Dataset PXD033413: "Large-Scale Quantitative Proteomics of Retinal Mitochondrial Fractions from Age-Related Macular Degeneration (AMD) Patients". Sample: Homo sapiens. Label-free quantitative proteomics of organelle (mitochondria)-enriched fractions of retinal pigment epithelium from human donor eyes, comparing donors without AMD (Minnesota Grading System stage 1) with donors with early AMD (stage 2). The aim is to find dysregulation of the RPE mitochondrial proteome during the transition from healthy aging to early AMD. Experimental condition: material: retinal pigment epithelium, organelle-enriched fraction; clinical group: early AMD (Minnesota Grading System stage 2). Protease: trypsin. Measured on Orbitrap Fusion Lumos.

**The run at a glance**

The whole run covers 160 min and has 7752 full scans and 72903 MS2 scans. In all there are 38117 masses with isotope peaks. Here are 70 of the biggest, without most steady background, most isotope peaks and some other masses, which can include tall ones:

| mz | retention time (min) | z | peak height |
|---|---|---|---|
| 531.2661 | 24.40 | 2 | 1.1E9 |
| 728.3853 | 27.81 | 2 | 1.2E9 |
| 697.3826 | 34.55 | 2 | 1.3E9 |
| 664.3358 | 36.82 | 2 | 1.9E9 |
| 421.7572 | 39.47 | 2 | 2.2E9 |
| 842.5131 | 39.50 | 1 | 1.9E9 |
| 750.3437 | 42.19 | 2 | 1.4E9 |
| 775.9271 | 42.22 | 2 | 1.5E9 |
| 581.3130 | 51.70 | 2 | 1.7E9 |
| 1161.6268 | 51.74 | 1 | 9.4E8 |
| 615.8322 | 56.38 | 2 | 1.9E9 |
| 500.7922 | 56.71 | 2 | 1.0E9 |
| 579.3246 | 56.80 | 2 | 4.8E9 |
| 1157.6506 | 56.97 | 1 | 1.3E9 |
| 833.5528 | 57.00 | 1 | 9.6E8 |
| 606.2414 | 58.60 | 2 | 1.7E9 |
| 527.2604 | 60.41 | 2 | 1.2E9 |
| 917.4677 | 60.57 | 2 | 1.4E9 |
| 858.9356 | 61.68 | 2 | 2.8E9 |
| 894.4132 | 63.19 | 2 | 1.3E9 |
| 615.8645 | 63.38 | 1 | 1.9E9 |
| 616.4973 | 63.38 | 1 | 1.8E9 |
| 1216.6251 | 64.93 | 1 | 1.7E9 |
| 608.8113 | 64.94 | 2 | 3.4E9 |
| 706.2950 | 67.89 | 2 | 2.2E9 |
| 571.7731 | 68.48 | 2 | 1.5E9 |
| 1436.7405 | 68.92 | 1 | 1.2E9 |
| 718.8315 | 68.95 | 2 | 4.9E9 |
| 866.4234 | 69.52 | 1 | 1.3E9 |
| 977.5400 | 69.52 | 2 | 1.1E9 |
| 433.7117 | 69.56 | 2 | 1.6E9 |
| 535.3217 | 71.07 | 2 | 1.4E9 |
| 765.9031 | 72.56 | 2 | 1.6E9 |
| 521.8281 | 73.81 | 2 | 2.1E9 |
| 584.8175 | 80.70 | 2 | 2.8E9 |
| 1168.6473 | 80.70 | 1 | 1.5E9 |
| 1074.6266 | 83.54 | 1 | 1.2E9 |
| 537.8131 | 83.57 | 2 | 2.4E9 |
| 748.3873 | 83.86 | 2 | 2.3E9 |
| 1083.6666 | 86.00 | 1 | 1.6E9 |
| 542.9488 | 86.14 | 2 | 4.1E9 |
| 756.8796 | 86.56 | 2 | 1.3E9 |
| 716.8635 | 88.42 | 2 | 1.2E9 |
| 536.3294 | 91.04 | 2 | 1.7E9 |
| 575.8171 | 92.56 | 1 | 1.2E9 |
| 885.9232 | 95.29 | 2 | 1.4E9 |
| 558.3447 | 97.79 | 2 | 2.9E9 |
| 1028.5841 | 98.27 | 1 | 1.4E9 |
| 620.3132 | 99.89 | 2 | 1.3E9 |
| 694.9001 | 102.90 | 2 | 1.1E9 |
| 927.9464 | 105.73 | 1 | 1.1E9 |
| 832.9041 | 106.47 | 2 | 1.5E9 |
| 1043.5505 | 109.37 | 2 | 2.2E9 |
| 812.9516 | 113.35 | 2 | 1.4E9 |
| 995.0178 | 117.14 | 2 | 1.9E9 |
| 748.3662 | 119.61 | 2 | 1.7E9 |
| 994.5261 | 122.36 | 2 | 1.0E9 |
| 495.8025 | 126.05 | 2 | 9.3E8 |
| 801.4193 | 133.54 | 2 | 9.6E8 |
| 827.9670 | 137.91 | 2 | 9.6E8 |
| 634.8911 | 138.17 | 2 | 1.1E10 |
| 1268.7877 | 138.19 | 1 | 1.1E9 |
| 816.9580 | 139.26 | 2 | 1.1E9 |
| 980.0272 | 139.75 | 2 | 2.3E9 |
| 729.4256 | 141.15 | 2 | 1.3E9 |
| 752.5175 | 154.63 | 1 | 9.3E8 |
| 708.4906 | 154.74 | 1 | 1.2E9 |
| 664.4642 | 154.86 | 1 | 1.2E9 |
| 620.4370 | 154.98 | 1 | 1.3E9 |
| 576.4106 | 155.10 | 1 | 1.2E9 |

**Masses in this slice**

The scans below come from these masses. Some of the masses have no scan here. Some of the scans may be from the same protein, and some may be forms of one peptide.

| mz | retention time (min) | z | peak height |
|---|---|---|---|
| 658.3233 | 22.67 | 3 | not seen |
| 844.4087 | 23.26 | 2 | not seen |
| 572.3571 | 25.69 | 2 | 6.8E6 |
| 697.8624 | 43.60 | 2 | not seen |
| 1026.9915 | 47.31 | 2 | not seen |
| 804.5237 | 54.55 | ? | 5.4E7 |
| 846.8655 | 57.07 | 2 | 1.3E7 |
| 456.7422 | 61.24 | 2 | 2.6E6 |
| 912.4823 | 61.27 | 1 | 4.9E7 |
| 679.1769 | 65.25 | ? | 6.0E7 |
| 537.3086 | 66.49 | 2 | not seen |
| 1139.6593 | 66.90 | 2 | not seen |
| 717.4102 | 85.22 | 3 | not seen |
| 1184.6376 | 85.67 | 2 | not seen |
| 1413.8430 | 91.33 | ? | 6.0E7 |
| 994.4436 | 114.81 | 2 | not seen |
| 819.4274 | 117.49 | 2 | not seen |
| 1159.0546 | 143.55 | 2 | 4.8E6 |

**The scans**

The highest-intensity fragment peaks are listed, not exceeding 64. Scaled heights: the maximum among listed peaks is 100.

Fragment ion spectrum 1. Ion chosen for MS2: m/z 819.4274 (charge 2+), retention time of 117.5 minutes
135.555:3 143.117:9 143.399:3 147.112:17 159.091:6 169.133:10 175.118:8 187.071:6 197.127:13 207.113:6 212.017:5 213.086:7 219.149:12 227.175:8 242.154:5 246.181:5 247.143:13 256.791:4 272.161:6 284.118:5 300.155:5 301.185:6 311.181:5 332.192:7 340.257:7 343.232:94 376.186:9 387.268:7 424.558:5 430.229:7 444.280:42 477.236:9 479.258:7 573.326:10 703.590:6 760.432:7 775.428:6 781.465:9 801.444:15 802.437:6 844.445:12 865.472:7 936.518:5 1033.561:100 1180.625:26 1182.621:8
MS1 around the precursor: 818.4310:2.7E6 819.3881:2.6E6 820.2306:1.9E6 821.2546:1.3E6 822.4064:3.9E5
Candidate: GETGLFPASYVEIVR
Posterior probability: 0.99
Assigned peaks:
135.555 3 n/a
143.117 9 n/a
143.399 3 n/a
147.112 17 n/a
159.091 6 n/a
169.133 10 n/a
175.118 8 y1
187.071 6 b2
197.127 13 n/a
207.113 6 n/a
212.017 5 n/a
213.086 7 n/a
219.149 12 n/a
227.175 8 n/a
242.154 5 n/a
246.181 5 n/a
247.143 13 n/a
256.791 4 n/a
272.161 6 int(TGL)
284.118 5 n/a
300.155 5 n/a
301.185 6 n/a
311.181 5 n/a
332.192 7 n/a
340.257 7 n/a
343.232 94 n/a
376.186 9 n/a
387.268 7 y3
424.558 5 n/a
430.229 7 n/a
444.280 42 n/a
477.236 9 n/a
479.258 7 n/a
573.326 10 n/a
703.590 6 n/a
760.432 7 y6-H2O
775.428 6 n/a
781.465 9 n/a
801.444 15 n/a
802.437 6 n/a
844.445 12 n/a
865.472 7 y7
936.518 5 y8
1033.561 100 y9
1180.625 26 y10
1182.621 8 n/a

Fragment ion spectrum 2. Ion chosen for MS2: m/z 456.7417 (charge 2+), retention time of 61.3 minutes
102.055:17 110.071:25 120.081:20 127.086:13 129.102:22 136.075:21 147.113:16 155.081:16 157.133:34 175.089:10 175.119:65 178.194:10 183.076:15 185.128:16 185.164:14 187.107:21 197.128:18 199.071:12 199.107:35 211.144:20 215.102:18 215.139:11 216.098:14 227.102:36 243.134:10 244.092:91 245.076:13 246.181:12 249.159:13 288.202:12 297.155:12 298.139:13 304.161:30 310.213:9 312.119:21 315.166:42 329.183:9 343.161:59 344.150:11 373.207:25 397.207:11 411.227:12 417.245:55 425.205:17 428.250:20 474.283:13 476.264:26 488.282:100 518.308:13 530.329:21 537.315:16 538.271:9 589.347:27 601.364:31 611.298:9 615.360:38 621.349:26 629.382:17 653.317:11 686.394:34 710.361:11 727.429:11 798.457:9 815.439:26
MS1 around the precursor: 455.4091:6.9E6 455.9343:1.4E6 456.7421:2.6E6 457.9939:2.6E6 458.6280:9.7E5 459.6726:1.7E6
Candidate: (-17.03)-QAELAIER
Posterior probability: 0.99
Assigned peaks:
102.055 17 imm E
110.071 25 n/a
120.081 20 n/a
127.086 13 n/a
129.102 22 n/a
136.075 21 n/a
147.113 16 n/a
155.081 16 a2
157.133 34 n/a
175.089 10 n/a
175.119 65 y1
178.194 10 n/a
183.076 15 b2
185.128 16 n/a
185.164 14 n/a
187.107 21 n/a
197.128 18 n/a
199.071 12 n/a
199.107 35 n/a
211.144 20 n/a
215.102 18 n/a
215.139 11 n/a
216.098 14 n/a
227.102 36 n/a
243.134 10 n/a
244.092 91 n/a
245.076 13 n/a
246.181 12 n/a
249.159 13 n/a
288.202 12 n/a
297.155 12 n/a
298.139 13 n/a
304.161 30 y2
310.213 9 n/a
312.119 21 b3
315.166 42 n/a
329.183 9 n/a
343.161 59 n/a
344.150 11 n/a
373.207 25 n/a
397.207 11 a4
411.227 12 n/a
417.245 55 y3
425.205 17 b4
428.250 20 n/a
474.283 13 n/a
476.264 26 n/a
488.282 100 y4
518.308 13 n/a
530.329 21 n/a
537.315 16 n/a
538.271 9 n/a
589.347 27 n/a
601.364 31 y5
611.298 9 n/a
615.360 38 n/a
621.349 26 n/a
629.382 17 n/a
653.317 11 n/a
686.394 34 n/a
710.361 11 n/a
727.429 11 n/a
798.457 9 n/a
815.439 26 n/a

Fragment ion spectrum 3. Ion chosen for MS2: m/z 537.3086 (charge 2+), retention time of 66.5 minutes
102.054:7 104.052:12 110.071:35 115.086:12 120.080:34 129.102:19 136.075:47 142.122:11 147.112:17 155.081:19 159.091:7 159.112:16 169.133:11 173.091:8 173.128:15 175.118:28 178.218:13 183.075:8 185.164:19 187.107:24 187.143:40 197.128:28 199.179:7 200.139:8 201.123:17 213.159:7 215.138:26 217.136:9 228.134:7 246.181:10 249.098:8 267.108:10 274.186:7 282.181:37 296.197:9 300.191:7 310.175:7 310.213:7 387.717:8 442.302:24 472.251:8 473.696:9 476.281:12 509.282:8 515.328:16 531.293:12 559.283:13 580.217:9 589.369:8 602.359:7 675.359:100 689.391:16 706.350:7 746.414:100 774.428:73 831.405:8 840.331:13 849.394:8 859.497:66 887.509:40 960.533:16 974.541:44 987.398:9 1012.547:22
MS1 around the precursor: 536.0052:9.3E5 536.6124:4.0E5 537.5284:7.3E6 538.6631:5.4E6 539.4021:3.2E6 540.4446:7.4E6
Candidate: VSLVC(+57.02)QIVR
Posterior probability: 0.99
Assigned peaks:
102.054 7 n/a
104.052 12 n/a
110.071 35 n/a
115.086 12 n/a
120.080 34 n/a
129.102 19 n/a
136.075 47 n/a
142.122 11 n/a
147.112 17 n/a
155.081 19 n/a
159.091 7 n/a
159.112 16 a2
169.133 11 n/a
173.091 8 n/a
173.128 15 n/a
175.118 28 y1
178.218 13 n/a
183.075 8 n/a
185.164 19 n/a
187.107 24 b2
187.143 40 n/a
197.128 28 n/a
199.179 7 n/a
200.139 8 n/a
201.123 17 n/a
213.159 7 n/a
215.138 26 n/a
217.136 9 n/a
228.134 7 n/a
246.181 10 n/a
249.098 8 n/a
267.108 10 n/a
274.186 7 y2
282.181 37 b3-H2O
296.197 9 n/a
300.191 7 b3
310.175 7 n/a
310.213 7 n/a
387.717 8 y6^2
442.302 24 n/a
472.251 8 n/a
473.696 9 n/a
476.281 12 n/a
509.282 8 n/a
515.328 16 y4
531.293 12 n/a
559.283 13 n/a
580.217 9 n/a
589.369 8 n/a
602.359 7 n/a
675.359 100 y5
689.391 16 n/a
706.350 7 n/a
746.414 100 n/a
774.428 73 y6
831.405 8 n/a
840.331 13 n/a
849.394 8 n/a
859.497 66 n/a
887.509 40 y7
960.533 16 n/a
974.541 44 y8
987.398 9 n/a
1012.547 22 n/a
Probably mixed in: LTIGSNLSIR/2 at m/z 537.32, with b2 at 215.138; y5 at 602.359; y6 at 689.391; y7 at 746.414; y8 at 859.497

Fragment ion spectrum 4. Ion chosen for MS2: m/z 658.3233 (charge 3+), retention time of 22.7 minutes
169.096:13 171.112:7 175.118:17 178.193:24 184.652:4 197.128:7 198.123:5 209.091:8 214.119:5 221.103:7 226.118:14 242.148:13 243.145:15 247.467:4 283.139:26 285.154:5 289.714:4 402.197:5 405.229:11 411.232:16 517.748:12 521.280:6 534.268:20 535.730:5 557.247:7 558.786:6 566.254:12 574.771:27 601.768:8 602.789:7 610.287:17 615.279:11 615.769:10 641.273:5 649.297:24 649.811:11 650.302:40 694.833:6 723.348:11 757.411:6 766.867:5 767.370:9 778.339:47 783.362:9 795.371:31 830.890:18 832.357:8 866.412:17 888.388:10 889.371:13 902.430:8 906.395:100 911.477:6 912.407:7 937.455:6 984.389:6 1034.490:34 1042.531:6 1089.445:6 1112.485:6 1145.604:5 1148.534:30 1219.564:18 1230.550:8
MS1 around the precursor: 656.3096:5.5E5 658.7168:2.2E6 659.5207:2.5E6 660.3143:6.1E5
Candidate: VAAAAGSGPSPPGSPGHDRER
Posterior probability: 0.99
Assigned peaks:
169.096 13 n/a
171.112 7 b2
175.118 17 y1
178.193 24 n/a
184.652 4 n/a
197.128 7 n/a
198.123 5 n/a
209.091 8 n/a
214.119 5 n/a
221.103 7 n/a
226.118 14 n/a
242.148 13 b3
243.145 15 n/a
247.467 4 n/a
283.139 26 n/a
285.154 5 n/a
289.714 4 n/a
402.197 5 n/a
405.229 11 n/a
411.232 16 n/a
517.748 12 n/a
521.280 6 n/a
534.268 20 n/a
535.730 5 n/a
557.247 7 n/a
558.786 6 n/a
566.254 12 n/a
574.771 27 n/a
601.768 8 n/a
602.789 7 y11^2
610.287 17 n/a
615.279 11 n/a
615.769 10 n/a
641.273 5 n/a
649.297 24 n/a
649.811 11 n/a
650.302 40 n/a
694.833 6 y13^2
723.348 11 y14^2
757.411 6 n/a
766.867 5 y15^2
767.370 9 n/a
778.339 47 n/a
783.362 9 n/a
795.371 31 y16^2
830.890 18 y17^2
832.357 8 n/a
866.412 17 y7
888.388 10 n/a
889.371 13 n/a
902.430 8 n/a
906.395 100 n/a
911.477 6 n/a
912.407 7 n/a
937.455 6 y20^2
984.389 6 n/a
1034.490 34 n/a
1042.531 6 n/a
1089.445 6 n/a
1112.485 6 n/a
1145.604 5 n/a
1148.534 30 n/a
1219.564 18 n/a
1230.550 8 n/a

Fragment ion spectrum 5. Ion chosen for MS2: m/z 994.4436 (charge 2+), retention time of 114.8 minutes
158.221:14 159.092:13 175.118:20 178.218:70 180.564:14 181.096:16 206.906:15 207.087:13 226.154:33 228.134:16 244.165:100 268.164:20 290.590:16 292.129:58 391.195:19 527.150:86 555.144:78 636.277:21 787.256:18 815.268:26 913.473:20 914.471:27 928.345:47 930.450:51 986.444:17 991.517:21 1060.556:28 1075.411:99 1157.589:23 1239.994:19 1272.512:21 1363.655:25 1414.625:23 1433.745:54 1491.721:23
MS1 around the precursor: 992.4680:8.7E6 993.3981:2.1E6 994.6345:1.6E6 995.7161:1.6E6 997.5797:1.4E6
Candidate: C(+57.02)C(+57.02)N(-17.03)HPYLFPVAAMEAPK
Posterior probability: 0.40
Assigned peaks:
158.221 14 n/a
159.092 13 n/a
175.118 20 n/a
178.218 70 n/a
180.564 14 n/a
181.096 16 n/a
206.906 15 n/a
207.087 13 n/a
226.154 33 y2-H2O
228.134 16 n/a
244.165 100 y2
268.164 20 int(PVA)
290.590 16 n/a
292.129 58 n/a
391.195 19 n/a
527.150 86 a4
555.144 78 b4
636.277 21 b10^2
787.256 18 n/a
815.268 26 b6
913.473 20 y9
914.471 27 n/a
928.345 47 b7
930.450 51 n/a
986.444 17 n/a
991.517 21 n/a
1060.556 28 y10
1075.411 99 b8
1157.589 23 n/a
1239.994 19 n/a
1272.512 21 n/a
1363.655 25 n/a
1414.625 23 n/a
1433.745 54 y13
1491.721 23 n/a

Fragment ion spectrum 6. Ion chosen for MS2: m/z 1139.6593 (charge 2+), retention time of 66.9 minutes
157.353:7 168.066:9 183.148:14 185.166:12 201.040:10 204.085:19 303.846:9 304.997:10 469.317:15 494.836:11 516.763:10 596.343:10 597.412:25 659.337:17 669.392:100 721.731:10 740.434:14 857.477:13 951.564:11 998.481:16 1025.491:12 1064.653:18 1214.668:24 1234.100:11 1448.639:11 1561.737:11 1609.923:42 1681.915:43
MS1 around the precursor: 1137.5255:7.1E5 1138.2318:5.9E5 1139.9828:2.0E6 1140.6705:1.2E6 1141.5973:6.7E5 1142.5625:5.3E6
Candidate: KQLVKPEQLPIYTAPPLQSK
Posterior probability: 0.90
Assigned peaks:
157.353 7 n/a
168.066 9 n/a
183.148 14 n/a
185.166 12 n/a
201.040 10 n/a
204.085 19 n/a
303.846 9 n/a
304.997 10 n/a
469.317 15 b4
494.836 11 n/a
516.763 10 n/a
596.343 10 n/a
597.412 25 b5
659.337 17 n/a
669.392 100 y6
721.731 10 n/a
740.434 14 y7
857.477 13 n/a
951.564 11 b8
998.481 16 n/a
1025.491 12 n/a
1064.653 18 b9
1214.668 24 y11
1234.100 11 n/a
1448.639 11 n/a
1561.737 11 n/a
1609.923 42 b14
1681.915 43 y15

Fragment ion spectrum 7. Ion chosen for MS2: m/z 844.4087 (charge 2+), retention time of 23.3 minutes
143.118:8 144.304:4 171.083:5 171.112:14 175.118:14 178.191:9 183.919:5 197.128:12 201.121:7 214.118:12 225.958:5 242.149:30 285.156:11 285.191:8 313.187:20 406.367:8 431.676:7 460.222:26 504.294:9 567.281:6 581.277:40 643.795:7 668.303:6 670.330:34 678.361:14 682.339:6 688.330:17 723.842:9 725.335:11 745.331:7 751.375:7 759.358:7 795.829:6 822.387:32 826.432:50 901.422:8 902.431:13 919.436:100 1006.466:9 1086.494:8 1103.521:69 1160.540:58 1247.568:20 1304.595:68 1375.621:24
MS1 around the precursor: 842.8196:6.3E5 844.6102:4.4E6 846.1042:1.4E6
Compared with scan 4, the neutral mass is about 285.15 Da lighter. The peaks in common include scan 4's b2, b3 and y1. Moved by the same mass, divided by the ion's charge: scan 4's y7 to 581.277 (y5 here), y11^2 to 460.222 (y9^2 here).
Candidate: VAAAAGSGPSPPGSPGHDR
Posterior probability: 0.99
Assigned peaks:
143.118 8 a2
144.304 4 n/a
171.083 5 n/a
171.112 14 b2
175.118 14 y1
178.191 9 n/a
183.919 5 n/a
197.128 12 n/a
201.121 7 n/a
214.118 12 int(AAA)
225.958 5 n/a
242.149 30 b3
285.156 11 int(AAAA)
285.191 8 a4
313.187 20 b4
406.367 8 n/a
431.676 7 n/a
460.222 26 y9^2
504.294 9 n/a
567.281 6 b8-H2O
581.277 40 y5
643.795 7 y14-H2O^2
668.303 6 y6
670.330 34 n/a
678.361 14 n/a
682.339 6 n/a
688.330 17 n/a
723.842 9 y16^2
725.335 11 y7
745.331 7 n/a
751.375 7 b10-H2O
759.358 7 y17^2
795.829 6 n/a
822.387 32 y8
826.432 50 n/a
901.422 8 y9-H2O
902.431 13 n/a
919.436 100 y9
1006.466 9 y10
1086.494 8 y11-NH3
1103.521 69 y11
1160.540 58 y12
1247.568 20 y13
1304.595 68 y14
1375.621 24 y15

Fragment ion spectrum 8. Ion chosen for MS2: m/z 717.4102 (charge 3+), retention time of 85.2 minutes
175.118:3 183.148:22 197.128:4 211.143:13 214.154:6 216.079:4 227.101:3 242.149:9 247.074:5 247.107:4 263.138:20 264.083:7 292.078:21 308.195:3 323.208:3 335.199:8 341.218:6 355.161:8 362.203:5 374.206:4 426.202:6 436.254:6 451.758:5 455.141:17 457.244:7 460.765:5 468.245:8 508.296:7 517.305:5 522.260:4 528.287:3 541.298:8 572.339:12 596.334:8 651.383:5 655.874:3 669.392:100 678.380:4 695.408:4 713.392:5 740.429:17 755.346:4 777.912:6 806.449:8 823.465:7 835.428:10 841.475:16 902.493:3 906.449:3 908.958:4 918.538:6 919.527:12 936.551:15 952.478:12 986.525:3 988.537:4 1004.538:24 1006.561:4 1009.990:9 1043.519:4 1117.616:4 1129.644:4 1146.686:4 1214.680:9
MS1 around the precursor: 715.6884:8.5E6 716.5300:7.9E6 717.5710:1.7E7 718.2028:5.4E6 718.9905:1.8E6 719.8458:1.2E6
Relative to scan 6, the neutral mass is about 128.10 Da lighter. Recurring here: that scan's y6, y7 and y11. Shifted by that mass: that scan's b4 to 341.218 (b3 here), b8 to 823.465 (b7 here), b9 to 936.551 (b8 here).
Candidate: QLVKPEQLPIYTAPPLQSK
Posterior probability: 0.99
Assigned peaks:
175.118 3 n/a
183.148 22 int(LP-CO)
197.128 4 n/a
211.143 13 int(LP)
214.154 6 a2
216.079 4 n/a
227.101 3 int(PE)
242.149 9 b2
247.074 5 n/a
247.107 4 n/a
263.138 20 n/a
264.083 7 n/a
292.078 21 n/a
308.195 3 int(PPL)
323.208 3 b3-H2O
335.199 8 y6^2
341.218 6 b3
355.161 8 int(PEQ)
362.203 5 y3
374.206 4 int(PIY)
426.202 6 n/a
436.254 6 int(PPLQ)
451.758 5 n/a
455.141 17 n/a
457.244 7 n/a
460.765 5 n/a
468.245 8 int(PEQL)
508.296 7 b9-H2O^2
517.305 5 b9^2
522.260 4 n/a
528.287 3 n/a
541.298 8 n/a
572.339 12 y5
596.334 8 n/a
651.383 5 y6-H2O
655.874 3 y12-NH3^2
669.392 100 y6
678.380 4 b6-NH3
695.408 4 b6
713.392 5 n/a
740.429 17 y7
755.346 4 n/a
777.912 6 n/a
806.449 8 n/a
823.465 7 b7
835.428 10 n/a
841.475 16 y8
902.493 3 n/a
906.449 3 n/a
908.958 4 n/a
918.538 6 b8-H2O
919.527 12 b8-NH3
936.551 15 b8
952.478 12 n/a
986.525 3 y9-H2O
988.537 4 n/a
1004.538 24 y9
1006.561 4 n/a
1009.990 9 n/a
1043.519 4 n/a
1117.616 4 y10
1129.644 4 n/a
1146.686 4 b10
1214.680 9 y11

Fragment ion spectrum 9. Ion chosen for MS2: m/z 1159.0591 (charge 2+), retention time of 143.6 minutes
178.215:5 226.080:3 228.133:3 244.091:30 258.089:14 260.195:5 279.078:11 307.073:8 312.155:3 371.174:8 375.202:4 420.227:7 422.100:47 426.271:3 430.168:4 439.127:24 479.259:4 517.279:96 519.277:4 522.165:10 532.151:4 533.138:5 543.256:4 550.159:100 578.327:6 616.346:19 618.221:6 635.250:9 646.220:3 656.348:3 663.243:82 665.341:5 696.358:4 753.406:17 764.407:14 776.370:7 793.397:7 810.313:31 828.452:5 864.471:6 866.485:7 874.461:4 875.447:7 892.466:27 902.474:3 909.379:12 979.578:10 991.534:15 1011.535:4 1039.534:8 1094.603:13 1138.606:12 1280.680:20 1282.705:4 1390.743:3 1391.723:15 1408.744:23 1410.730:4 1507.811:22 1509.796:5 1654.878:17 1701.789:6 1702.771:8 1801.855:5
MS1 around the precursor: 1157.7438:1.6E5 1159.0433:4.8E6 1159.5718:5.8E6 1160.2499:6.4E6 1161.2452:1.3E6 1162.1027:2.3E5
Candidate: C(+39.99)YDQLFVQWDLLHVPC(+57.02)LK
Posterior probability: 0.75
Assigned peaks:
178.215 5 n/a
226.080 3 n/a
228.133 3 int(VQ)
244.091 30 int(DQ)
258.089 14 int(PC(+57.02))
260.195 5 y2
279.078 11 a2
307.073 8 b2
312.155 3 n/a
371.174 8 int(PC(+57.02)L)
375.202 4 int(FVQ)
420.227 7 y3
422.100 47 b3
426.271 3 n/a
430.168 4 int(QWD)
439.127 24 n/a
479.259 4 int(DLLH)
517.279 96 y4
519.277 4 n/a
522.165 10 a4
532.151 4 b4-H2O
533.138 5 b4-NH3
543.256 4 int(QWDL)
550.159 100 b4
578.327 6 n/a
616.346 19 y5
618.221 6 n/a
635.250 9 a5
646.220 3 b5-NH3
656.348 3 n/a
663.243 82 b5
665.341 5 n/a
696.358 4 y11-NH3^2
753.406 17 y6
764.407 14 n/a
776.370 7 n/a
793.397 7 n/a
810.313 31 b6
828.452 5 n/a
864.471 6 n/a
866.485 7 y7
874.461 4 n/a
875.447 7 n/a
892.466 27 n/a
902.474 3 n/a
909.379 12 b7
979.578 10 y8
991.534 15 n/a
1011.535 4 n/a
1039.534 8 n/a
1094.603 13 y9
1138.606 12 n/a
1280.680 20 y10
1282.705 4 n/a
1390.743 3 y11-H2O
1391.723 15 y11-NH3
1408.744 23 y11
1410.730 4 n/a
1507.811 22 y12
1509.796 5 n/a
1654.878 17 y13
1701.789 6 b13
1702.771 8 n/a
1801.855 5 n/a

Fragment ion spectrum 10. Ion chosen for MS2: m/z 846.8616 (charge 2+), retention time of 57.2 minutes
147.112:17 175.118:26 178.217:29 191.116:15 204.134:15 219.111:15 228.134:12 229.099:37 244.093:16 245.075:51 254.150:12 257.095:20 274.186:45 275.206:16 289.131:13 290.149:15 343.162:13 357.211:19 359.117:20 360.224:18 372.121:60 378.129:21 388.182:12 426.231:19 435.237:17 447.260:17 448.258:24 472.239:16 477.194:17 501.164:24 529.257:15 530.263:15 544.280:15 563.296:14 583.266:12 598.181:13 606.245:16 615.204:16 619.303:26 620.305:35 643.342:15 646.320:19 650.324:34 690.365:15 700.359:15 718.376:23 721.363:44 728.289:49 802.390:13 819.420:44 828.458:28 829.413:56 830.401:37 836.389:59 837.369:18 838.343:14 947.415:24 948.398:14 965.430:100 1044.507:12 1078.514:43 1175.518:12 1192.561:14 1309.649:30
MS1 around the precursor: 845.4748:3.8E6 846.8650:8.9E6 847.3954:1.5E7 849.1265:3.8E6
Candidate: C(+39.99)LDENLEDASQC(+57.02)KK
Posterior probability: 0.75
Assigned peaks:
147.112 17 y1
175.118 26 n/a
178.217 29 n/a
191.116 15 n/a
204.134 15 n/a
219.111 15 n/a
228.134 12 int(NL)
229.099 37 a2
244.093 16 int(EN)
245.075 51 int(DE)
254.150 12 n/a
257.095 20 b2
274.186 45 n/a
275.206 16 y2
289.131 13 int(C(+57.02)K)
290.149 15 n/a
343.162 13 n/a
357.211 19 n/a
359.117 20 int(DEN)
360.224 18 n/a
372.121 60 b3
378.129 21 n/a
388.182 12 n/a
426.231 19 n/a
435.237 17 y3
447.260 17 n/a
448.258 24 n/a
472.239 16 n/a
477.194 17 n/a
501.164 24 b4
529.257 15 n/a
530.263 15 n/a
544.280 15 n/a
563.296 14 y4
583.266 12 n/a
598.181 13 b5-NH3
606.245 16 n/a
615.204 16 b5
619.303 26 n/a
620.305 35 n/a
643.342 15 n/a
646.320 19 n/a
650.324 34 y5
690.365 15 n/a
700.359 15 n/a
718.376 23 n/a
721.363 44 y6
728.289 49 b6
802.390 13 n/a
819.420 44 n/a
828.458 28 n/a
829.413 56 n/a
830.401 37 n/a
836.389 59 y7
837.369 18 n/a
838.343 14 p-NH3^2
947.415 24 y8-H2O
948.398 14 y8-NH3
965.430 100 y8
1044.507 12 n/a
1078.514 43 y9
1175.518 12 y10-NH3
1192.561 14 y10
1309.649 30 n/a

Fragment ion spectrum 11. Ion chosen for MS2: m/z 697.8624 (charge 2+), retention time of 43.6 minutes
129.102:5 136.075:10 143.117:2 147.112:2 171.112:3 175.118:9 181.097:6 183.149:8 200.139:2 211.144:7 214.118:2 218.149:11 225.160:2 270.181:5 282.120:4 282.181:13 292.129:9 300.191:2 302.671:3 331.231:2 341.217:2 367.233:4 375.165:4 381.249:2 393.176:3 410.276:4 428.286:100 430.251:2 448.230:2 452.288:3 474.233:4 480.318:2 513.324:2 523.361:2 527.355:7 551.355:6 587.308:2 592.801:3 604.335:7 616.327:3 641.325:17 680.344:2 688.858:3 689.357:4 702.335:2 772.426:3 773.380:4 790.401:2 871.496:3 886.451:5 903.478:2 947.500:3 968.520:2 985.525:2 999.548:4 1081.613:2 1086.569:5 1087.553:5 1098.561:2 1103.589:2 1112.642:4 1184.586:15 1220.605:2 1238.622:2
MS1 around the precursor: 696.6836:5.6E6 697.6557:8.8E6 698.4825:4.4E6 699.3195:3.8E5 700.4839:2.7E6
Candidate: YQTVIADIC(+57.02)RR
Posterior probability: 0.98
Assigned peaks:
129.102 5 n/a
136.075 10 imm Y
143.117 2 n/a
147.112 2 n/a
171.112 3 n/a
175.118 9 y1
181.097 6 n/a
183.149 8 n/a
200.139 2 n/a
211.144 7 n/a
214.118 2 n/a
218.149 11 n/a
225.160 2 n/a
270.181 5 n/a
282.120 4 n/a
282.181 13 n/a
292.129 9 b2
300.191 2 n/a
302.671 3 n/a
331.231 2 n/a
341.217 2 n/a
367.233 4 n/a
375.165 4 b3-H2O
381.249 2 n/a
393.176 3 b3
410.276 4 n/a
428.286 100 n/a
430.251 2 n/a
448.230 2 n/a
452.288 3 n/a
474.233 4 b4-H2O
480.318 2 n/a
513.324 2 n/a
523.361 2 n/a
527.355 7 n/a
551.355 6 n/a
587.308 2 b5-H2O
592.801 3 n/a
604.335 7 y4
616.327 3 y10^2
641.325 17 n/a
680.344 2 n/a
688.858 3 p-H2O^2
689.357 4 p-NH3^2
702.335 2 y5-NH3
772.426 3 n/a
773.380 4 b7-H2O
790.401 2 y6
871.496 3 n/a
886.451 5 b8-H2O
903.478 2 y7
947.500 3 n/a
968.520 2 n/a
985.525 2 y8-NH3
999.548 4 n/a
1081.613 2 n/a
1086.569 5 y9-NH3
1087.553 5 n/a
1098.561 2 n/a
1103.589 2 y9
1112.642 4 n/a
1184.586 15 n/a
1220.605 2 b10
1238.622 2 n/a

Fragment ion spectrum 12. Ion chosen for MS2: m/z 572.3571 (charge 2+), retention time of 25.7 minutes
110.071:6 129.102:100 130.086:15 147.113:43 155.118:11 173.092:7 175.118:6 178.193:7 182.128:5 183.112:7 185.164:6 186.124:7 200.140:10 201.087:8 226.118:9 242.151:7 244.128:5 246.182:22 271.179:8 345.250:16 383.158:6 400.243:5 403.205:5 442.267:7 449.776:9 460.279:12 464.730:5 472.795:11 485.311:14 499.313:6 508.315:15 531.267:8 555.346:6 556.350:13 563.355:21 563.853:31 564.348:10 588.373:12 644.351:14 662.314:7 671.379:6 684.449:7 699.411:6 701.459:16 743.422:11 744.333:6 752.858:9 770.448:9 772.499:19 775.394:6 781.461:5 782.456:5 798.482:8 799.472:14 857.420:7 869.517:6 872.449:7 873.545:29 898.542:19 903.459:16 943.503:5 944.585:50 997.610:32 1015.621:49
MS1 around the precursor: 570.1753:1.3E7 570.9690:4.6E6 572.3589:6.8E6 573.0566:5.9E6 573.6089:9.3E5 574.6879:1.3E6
Candidate: KAATALKDVVK
Posterior probability: 0.99
Assigned peaks:
110.071 6 n/a
129.102 100 y1-H2O
130.086 15 y1-NH3
147.113 43 y1
155.118 11 n/a
173.092 7 int(AT)
175.118 6 n/a
178.193 7 n/a
182.128 5 b2-H2O
183.112 7 b2-NH3
185.164 6 n/a
186.124 7 n/a
200.140 10 b2
201.087 8 n/a
226.118 9 n/a
242.151 7 n/a
244.128 5 n/a
246.182 22 y2
271.179 8 b3
345.250 16 y3
383.158 6 n/a
400.243 5 b8^2
403.205 5 n/a
442.267 7 y4-H2O
449.776 9 b9^2
460.279 12 y4
464.730 5 n/a
472.795 11 y9^2
485.311 14 n/a
499.313 6 b10^2
508.315 15 y10^2
531.267 8 n/a
555.346 6 n/a
556.350 13 b6
563.355 21 p-H2O^2
563.853 31 p-NH3^2
564.348 10 n/a
588.373 12 y5
644.351 14 n/a
662.314 7 n/a
671.379 6 n/a
684.449 7 b7
699.411 6 n/a
701.459 16 y6
743.422 11 n/a
744.333 6 n/a
752.858 9 n/a
770.448 9 n/a
772.499 19 y7
775.394 6 n/a
781.461 5 b8-H2O
782.456 5 n/a
798.482 8 n/a
799.472 14 b8
857.420 7 n/a
869.517 6 n/a
872.449 7 n/a
873.545 29 y8
898.542 19 b9
903.459 16 n/a
943.503 5 n/a
944.585 50 y9
997.610 32 b10
1015.621 49 y10

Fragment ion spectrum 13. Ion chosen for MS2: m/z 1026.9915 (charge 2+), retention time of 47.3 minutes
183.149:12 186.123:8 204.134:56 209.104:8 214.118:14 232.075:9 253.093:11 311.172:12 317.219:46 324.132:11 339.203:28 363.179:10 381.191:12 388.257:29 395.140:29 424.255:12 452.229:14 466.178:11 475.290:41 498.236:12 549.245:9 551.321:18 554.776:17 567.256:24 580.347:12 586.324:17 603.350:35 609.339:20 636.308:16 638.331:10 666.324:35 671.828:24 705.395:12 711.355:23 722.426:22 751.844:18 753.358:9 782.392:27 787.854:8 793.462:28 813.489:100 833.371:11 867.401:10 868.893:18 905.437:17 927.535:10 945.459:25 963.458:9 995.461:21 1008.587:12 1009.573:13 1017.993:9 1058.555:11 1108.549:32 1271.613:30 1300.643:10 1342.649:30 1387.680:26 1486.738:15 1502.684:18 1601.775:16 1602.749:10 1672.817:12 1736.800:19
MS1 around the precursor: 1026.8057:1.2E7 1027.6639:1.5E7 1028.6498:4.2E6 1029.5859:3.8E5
Candidate: KDHADVSNQLYAC(+57.02)YAIGK
Posterior probability: 0.99
Assigned peaks:
183.149 12 n/a
186.123 8 y2-H2O
204.134 56 y2
209.104 8 int(HA)
214.118 14 n/a
232.075 9 int(AC(+57.02))
253.093 11 int(DH)
311.172 12 n/a
317.219 46 y3
324.132 11 int(DHA)
339.203 28 n/a
363.179 10 b3-H2O
381.191 12 b3
388.257 29 y4
395.140 29 int(YAC(+57.02))
424.255 12 n/a
452.229 14 b4
466.178 11 int(AC(+57.02)YA)
475.290 41 n/a
498.236 12 b9^2
549.245 9 b5-H2O
551.321 18 y5
554.776 17 b10^2
567.256 24 b5
580.347 12 n/a
586.324 17 n/a
603.350 35 n/a
609.339 20 n/a
636.308 16 b11^2
638.331 10 a6
666.324 35 b6
671.828 24 b12^2
705.395 12 n/a
711.355 23 y6
722.426 22 n/a
751.844 18 b13^2
753.358 9 b7
782.392 27 y7
787.854 8 n/a
793.462 28 n/a
813.489 100 n/a
833.371 11 b14^2
867.401 10 b8
868.893 18 b15^2
905.437 17 y16^2
927.535 10 n/a
945.459 25 y8
963.458 9 n/a
995.461 21 b9
1008.587 12 n/a
1009.573 13 n/a
1017.993 9 p-H2O^2
1058.555 11 n/a
1108.549 32 b10
1271.613 30 b11
1300.643 10 y11
1342.649 30 b12
1387.680 26 y12
1486.738 15 y13
1502.684 18 b13
1601.775 16 y14
1602.749 10 n/a
1672.817 12 y15
1736.800 19 b15

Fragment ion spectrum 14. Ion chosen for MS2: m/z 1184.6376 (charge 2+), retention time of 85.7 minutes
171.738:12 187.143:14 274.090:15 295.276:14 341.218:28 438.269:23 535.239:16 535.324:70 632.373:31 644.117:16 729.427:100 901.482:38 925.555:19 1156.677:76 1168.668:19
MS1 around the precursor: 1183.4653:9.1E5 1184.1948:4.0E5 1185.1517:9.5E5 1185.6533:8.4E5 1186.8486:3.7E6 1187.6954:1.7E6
Candidate: TLSSPSLQTDGIAATPVPPPPPPK
Posterior probability: 0.90
Assigned peaks:
171.738 12 n/a
187.143 14 a2
274.090 15 n/a
295.276 14 n/a
341.218 28 y3
438.269 23 y4
535.239 16 n/a
535.324 70 y5
632.373 31 y6
644.117 16 n/a
729.427 100 y7
901.482 38 n/a
925.555 19 y9
1156.677 76 n/a
1168.668 19 y12

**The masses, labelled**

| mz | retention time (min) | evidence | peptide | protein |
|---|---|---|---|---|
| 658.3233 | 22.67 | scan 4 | VAAAAGSGPSPPGSPGHDRER | PI4K2A |
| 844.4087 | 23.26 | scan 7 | VAAAAGSGPSPPGSPGHDR | PI4K2A |
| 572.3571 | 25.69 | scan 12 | KAATALKDVVK | PDIA6 |
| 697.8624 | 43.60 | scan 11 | YQTVIADIC(+57.02)RR | FDFT1 |
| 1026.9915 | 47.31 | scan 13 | KDHADVSNQLYAC(+57.02)YAIGK | ATP6V1B2 |
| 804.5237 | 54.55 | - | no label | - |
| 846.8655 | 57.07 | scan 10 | C(+39.99)LDENLEDASQC(+57.02)KK (uncertain) | COA6, if the peptide is right |
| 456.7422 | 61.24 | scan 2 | (-17.03)-QAELAIER | PI4K2A |
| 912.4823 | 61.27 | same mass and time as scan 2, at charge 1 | (-17.03)-QAELAIER | PI4K2A |
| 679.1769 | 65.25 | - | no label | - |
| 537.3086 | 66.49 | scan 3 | VSLVC(+57.02)QIVR | DOCK5 |
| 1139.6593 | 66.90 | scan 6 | KQLVKPEQLPIYTAPPLQSK | APOOL |
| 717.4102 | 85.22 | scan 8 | QLVKPEQLPIYTAPPLQSK | APOOL |
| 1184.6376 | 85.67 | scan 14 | TLSSPSLQTDGIAATPVPPPPPPK | DOCK5 |
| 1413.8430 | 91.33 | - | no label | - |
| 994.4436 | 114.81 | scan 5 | C(+57.02)C(+57.02)N(-17.03)HPYLFPVAAMEAPK (only a guess) | CHD4, if the peptide is right |
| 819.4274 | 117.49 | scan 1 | GETGLFPASYVEIVR | SNX33 |
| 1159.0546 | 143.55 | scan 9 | C(+39.99)YDQLFVQWDLLHVPC(+57.02)LK (uncertain) | MPDU1, if the peptide is right |

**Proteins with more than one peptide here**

- Scans 2, 4 and 7: 3 peptides of Phosphatidylinositol 4-kinase type 2-alpha (PI4K2A, Q9BTU6). These scans cover residues 38-58 and 116-123 of its 479 residues.
- Scans 3 and 14: 2 peptides of Dedicator of cytokinesis protein 5 (DOCK5, Q9H7D0). These scans cover residues 294-302 and 1800-1823 of its 1870 residues.
- Scans 6 and 8: 2 peptides of MICOS complex subunit MIC27 (APOOL, Q6UXV4). These scans cover residues 33-52 of its 268 residues.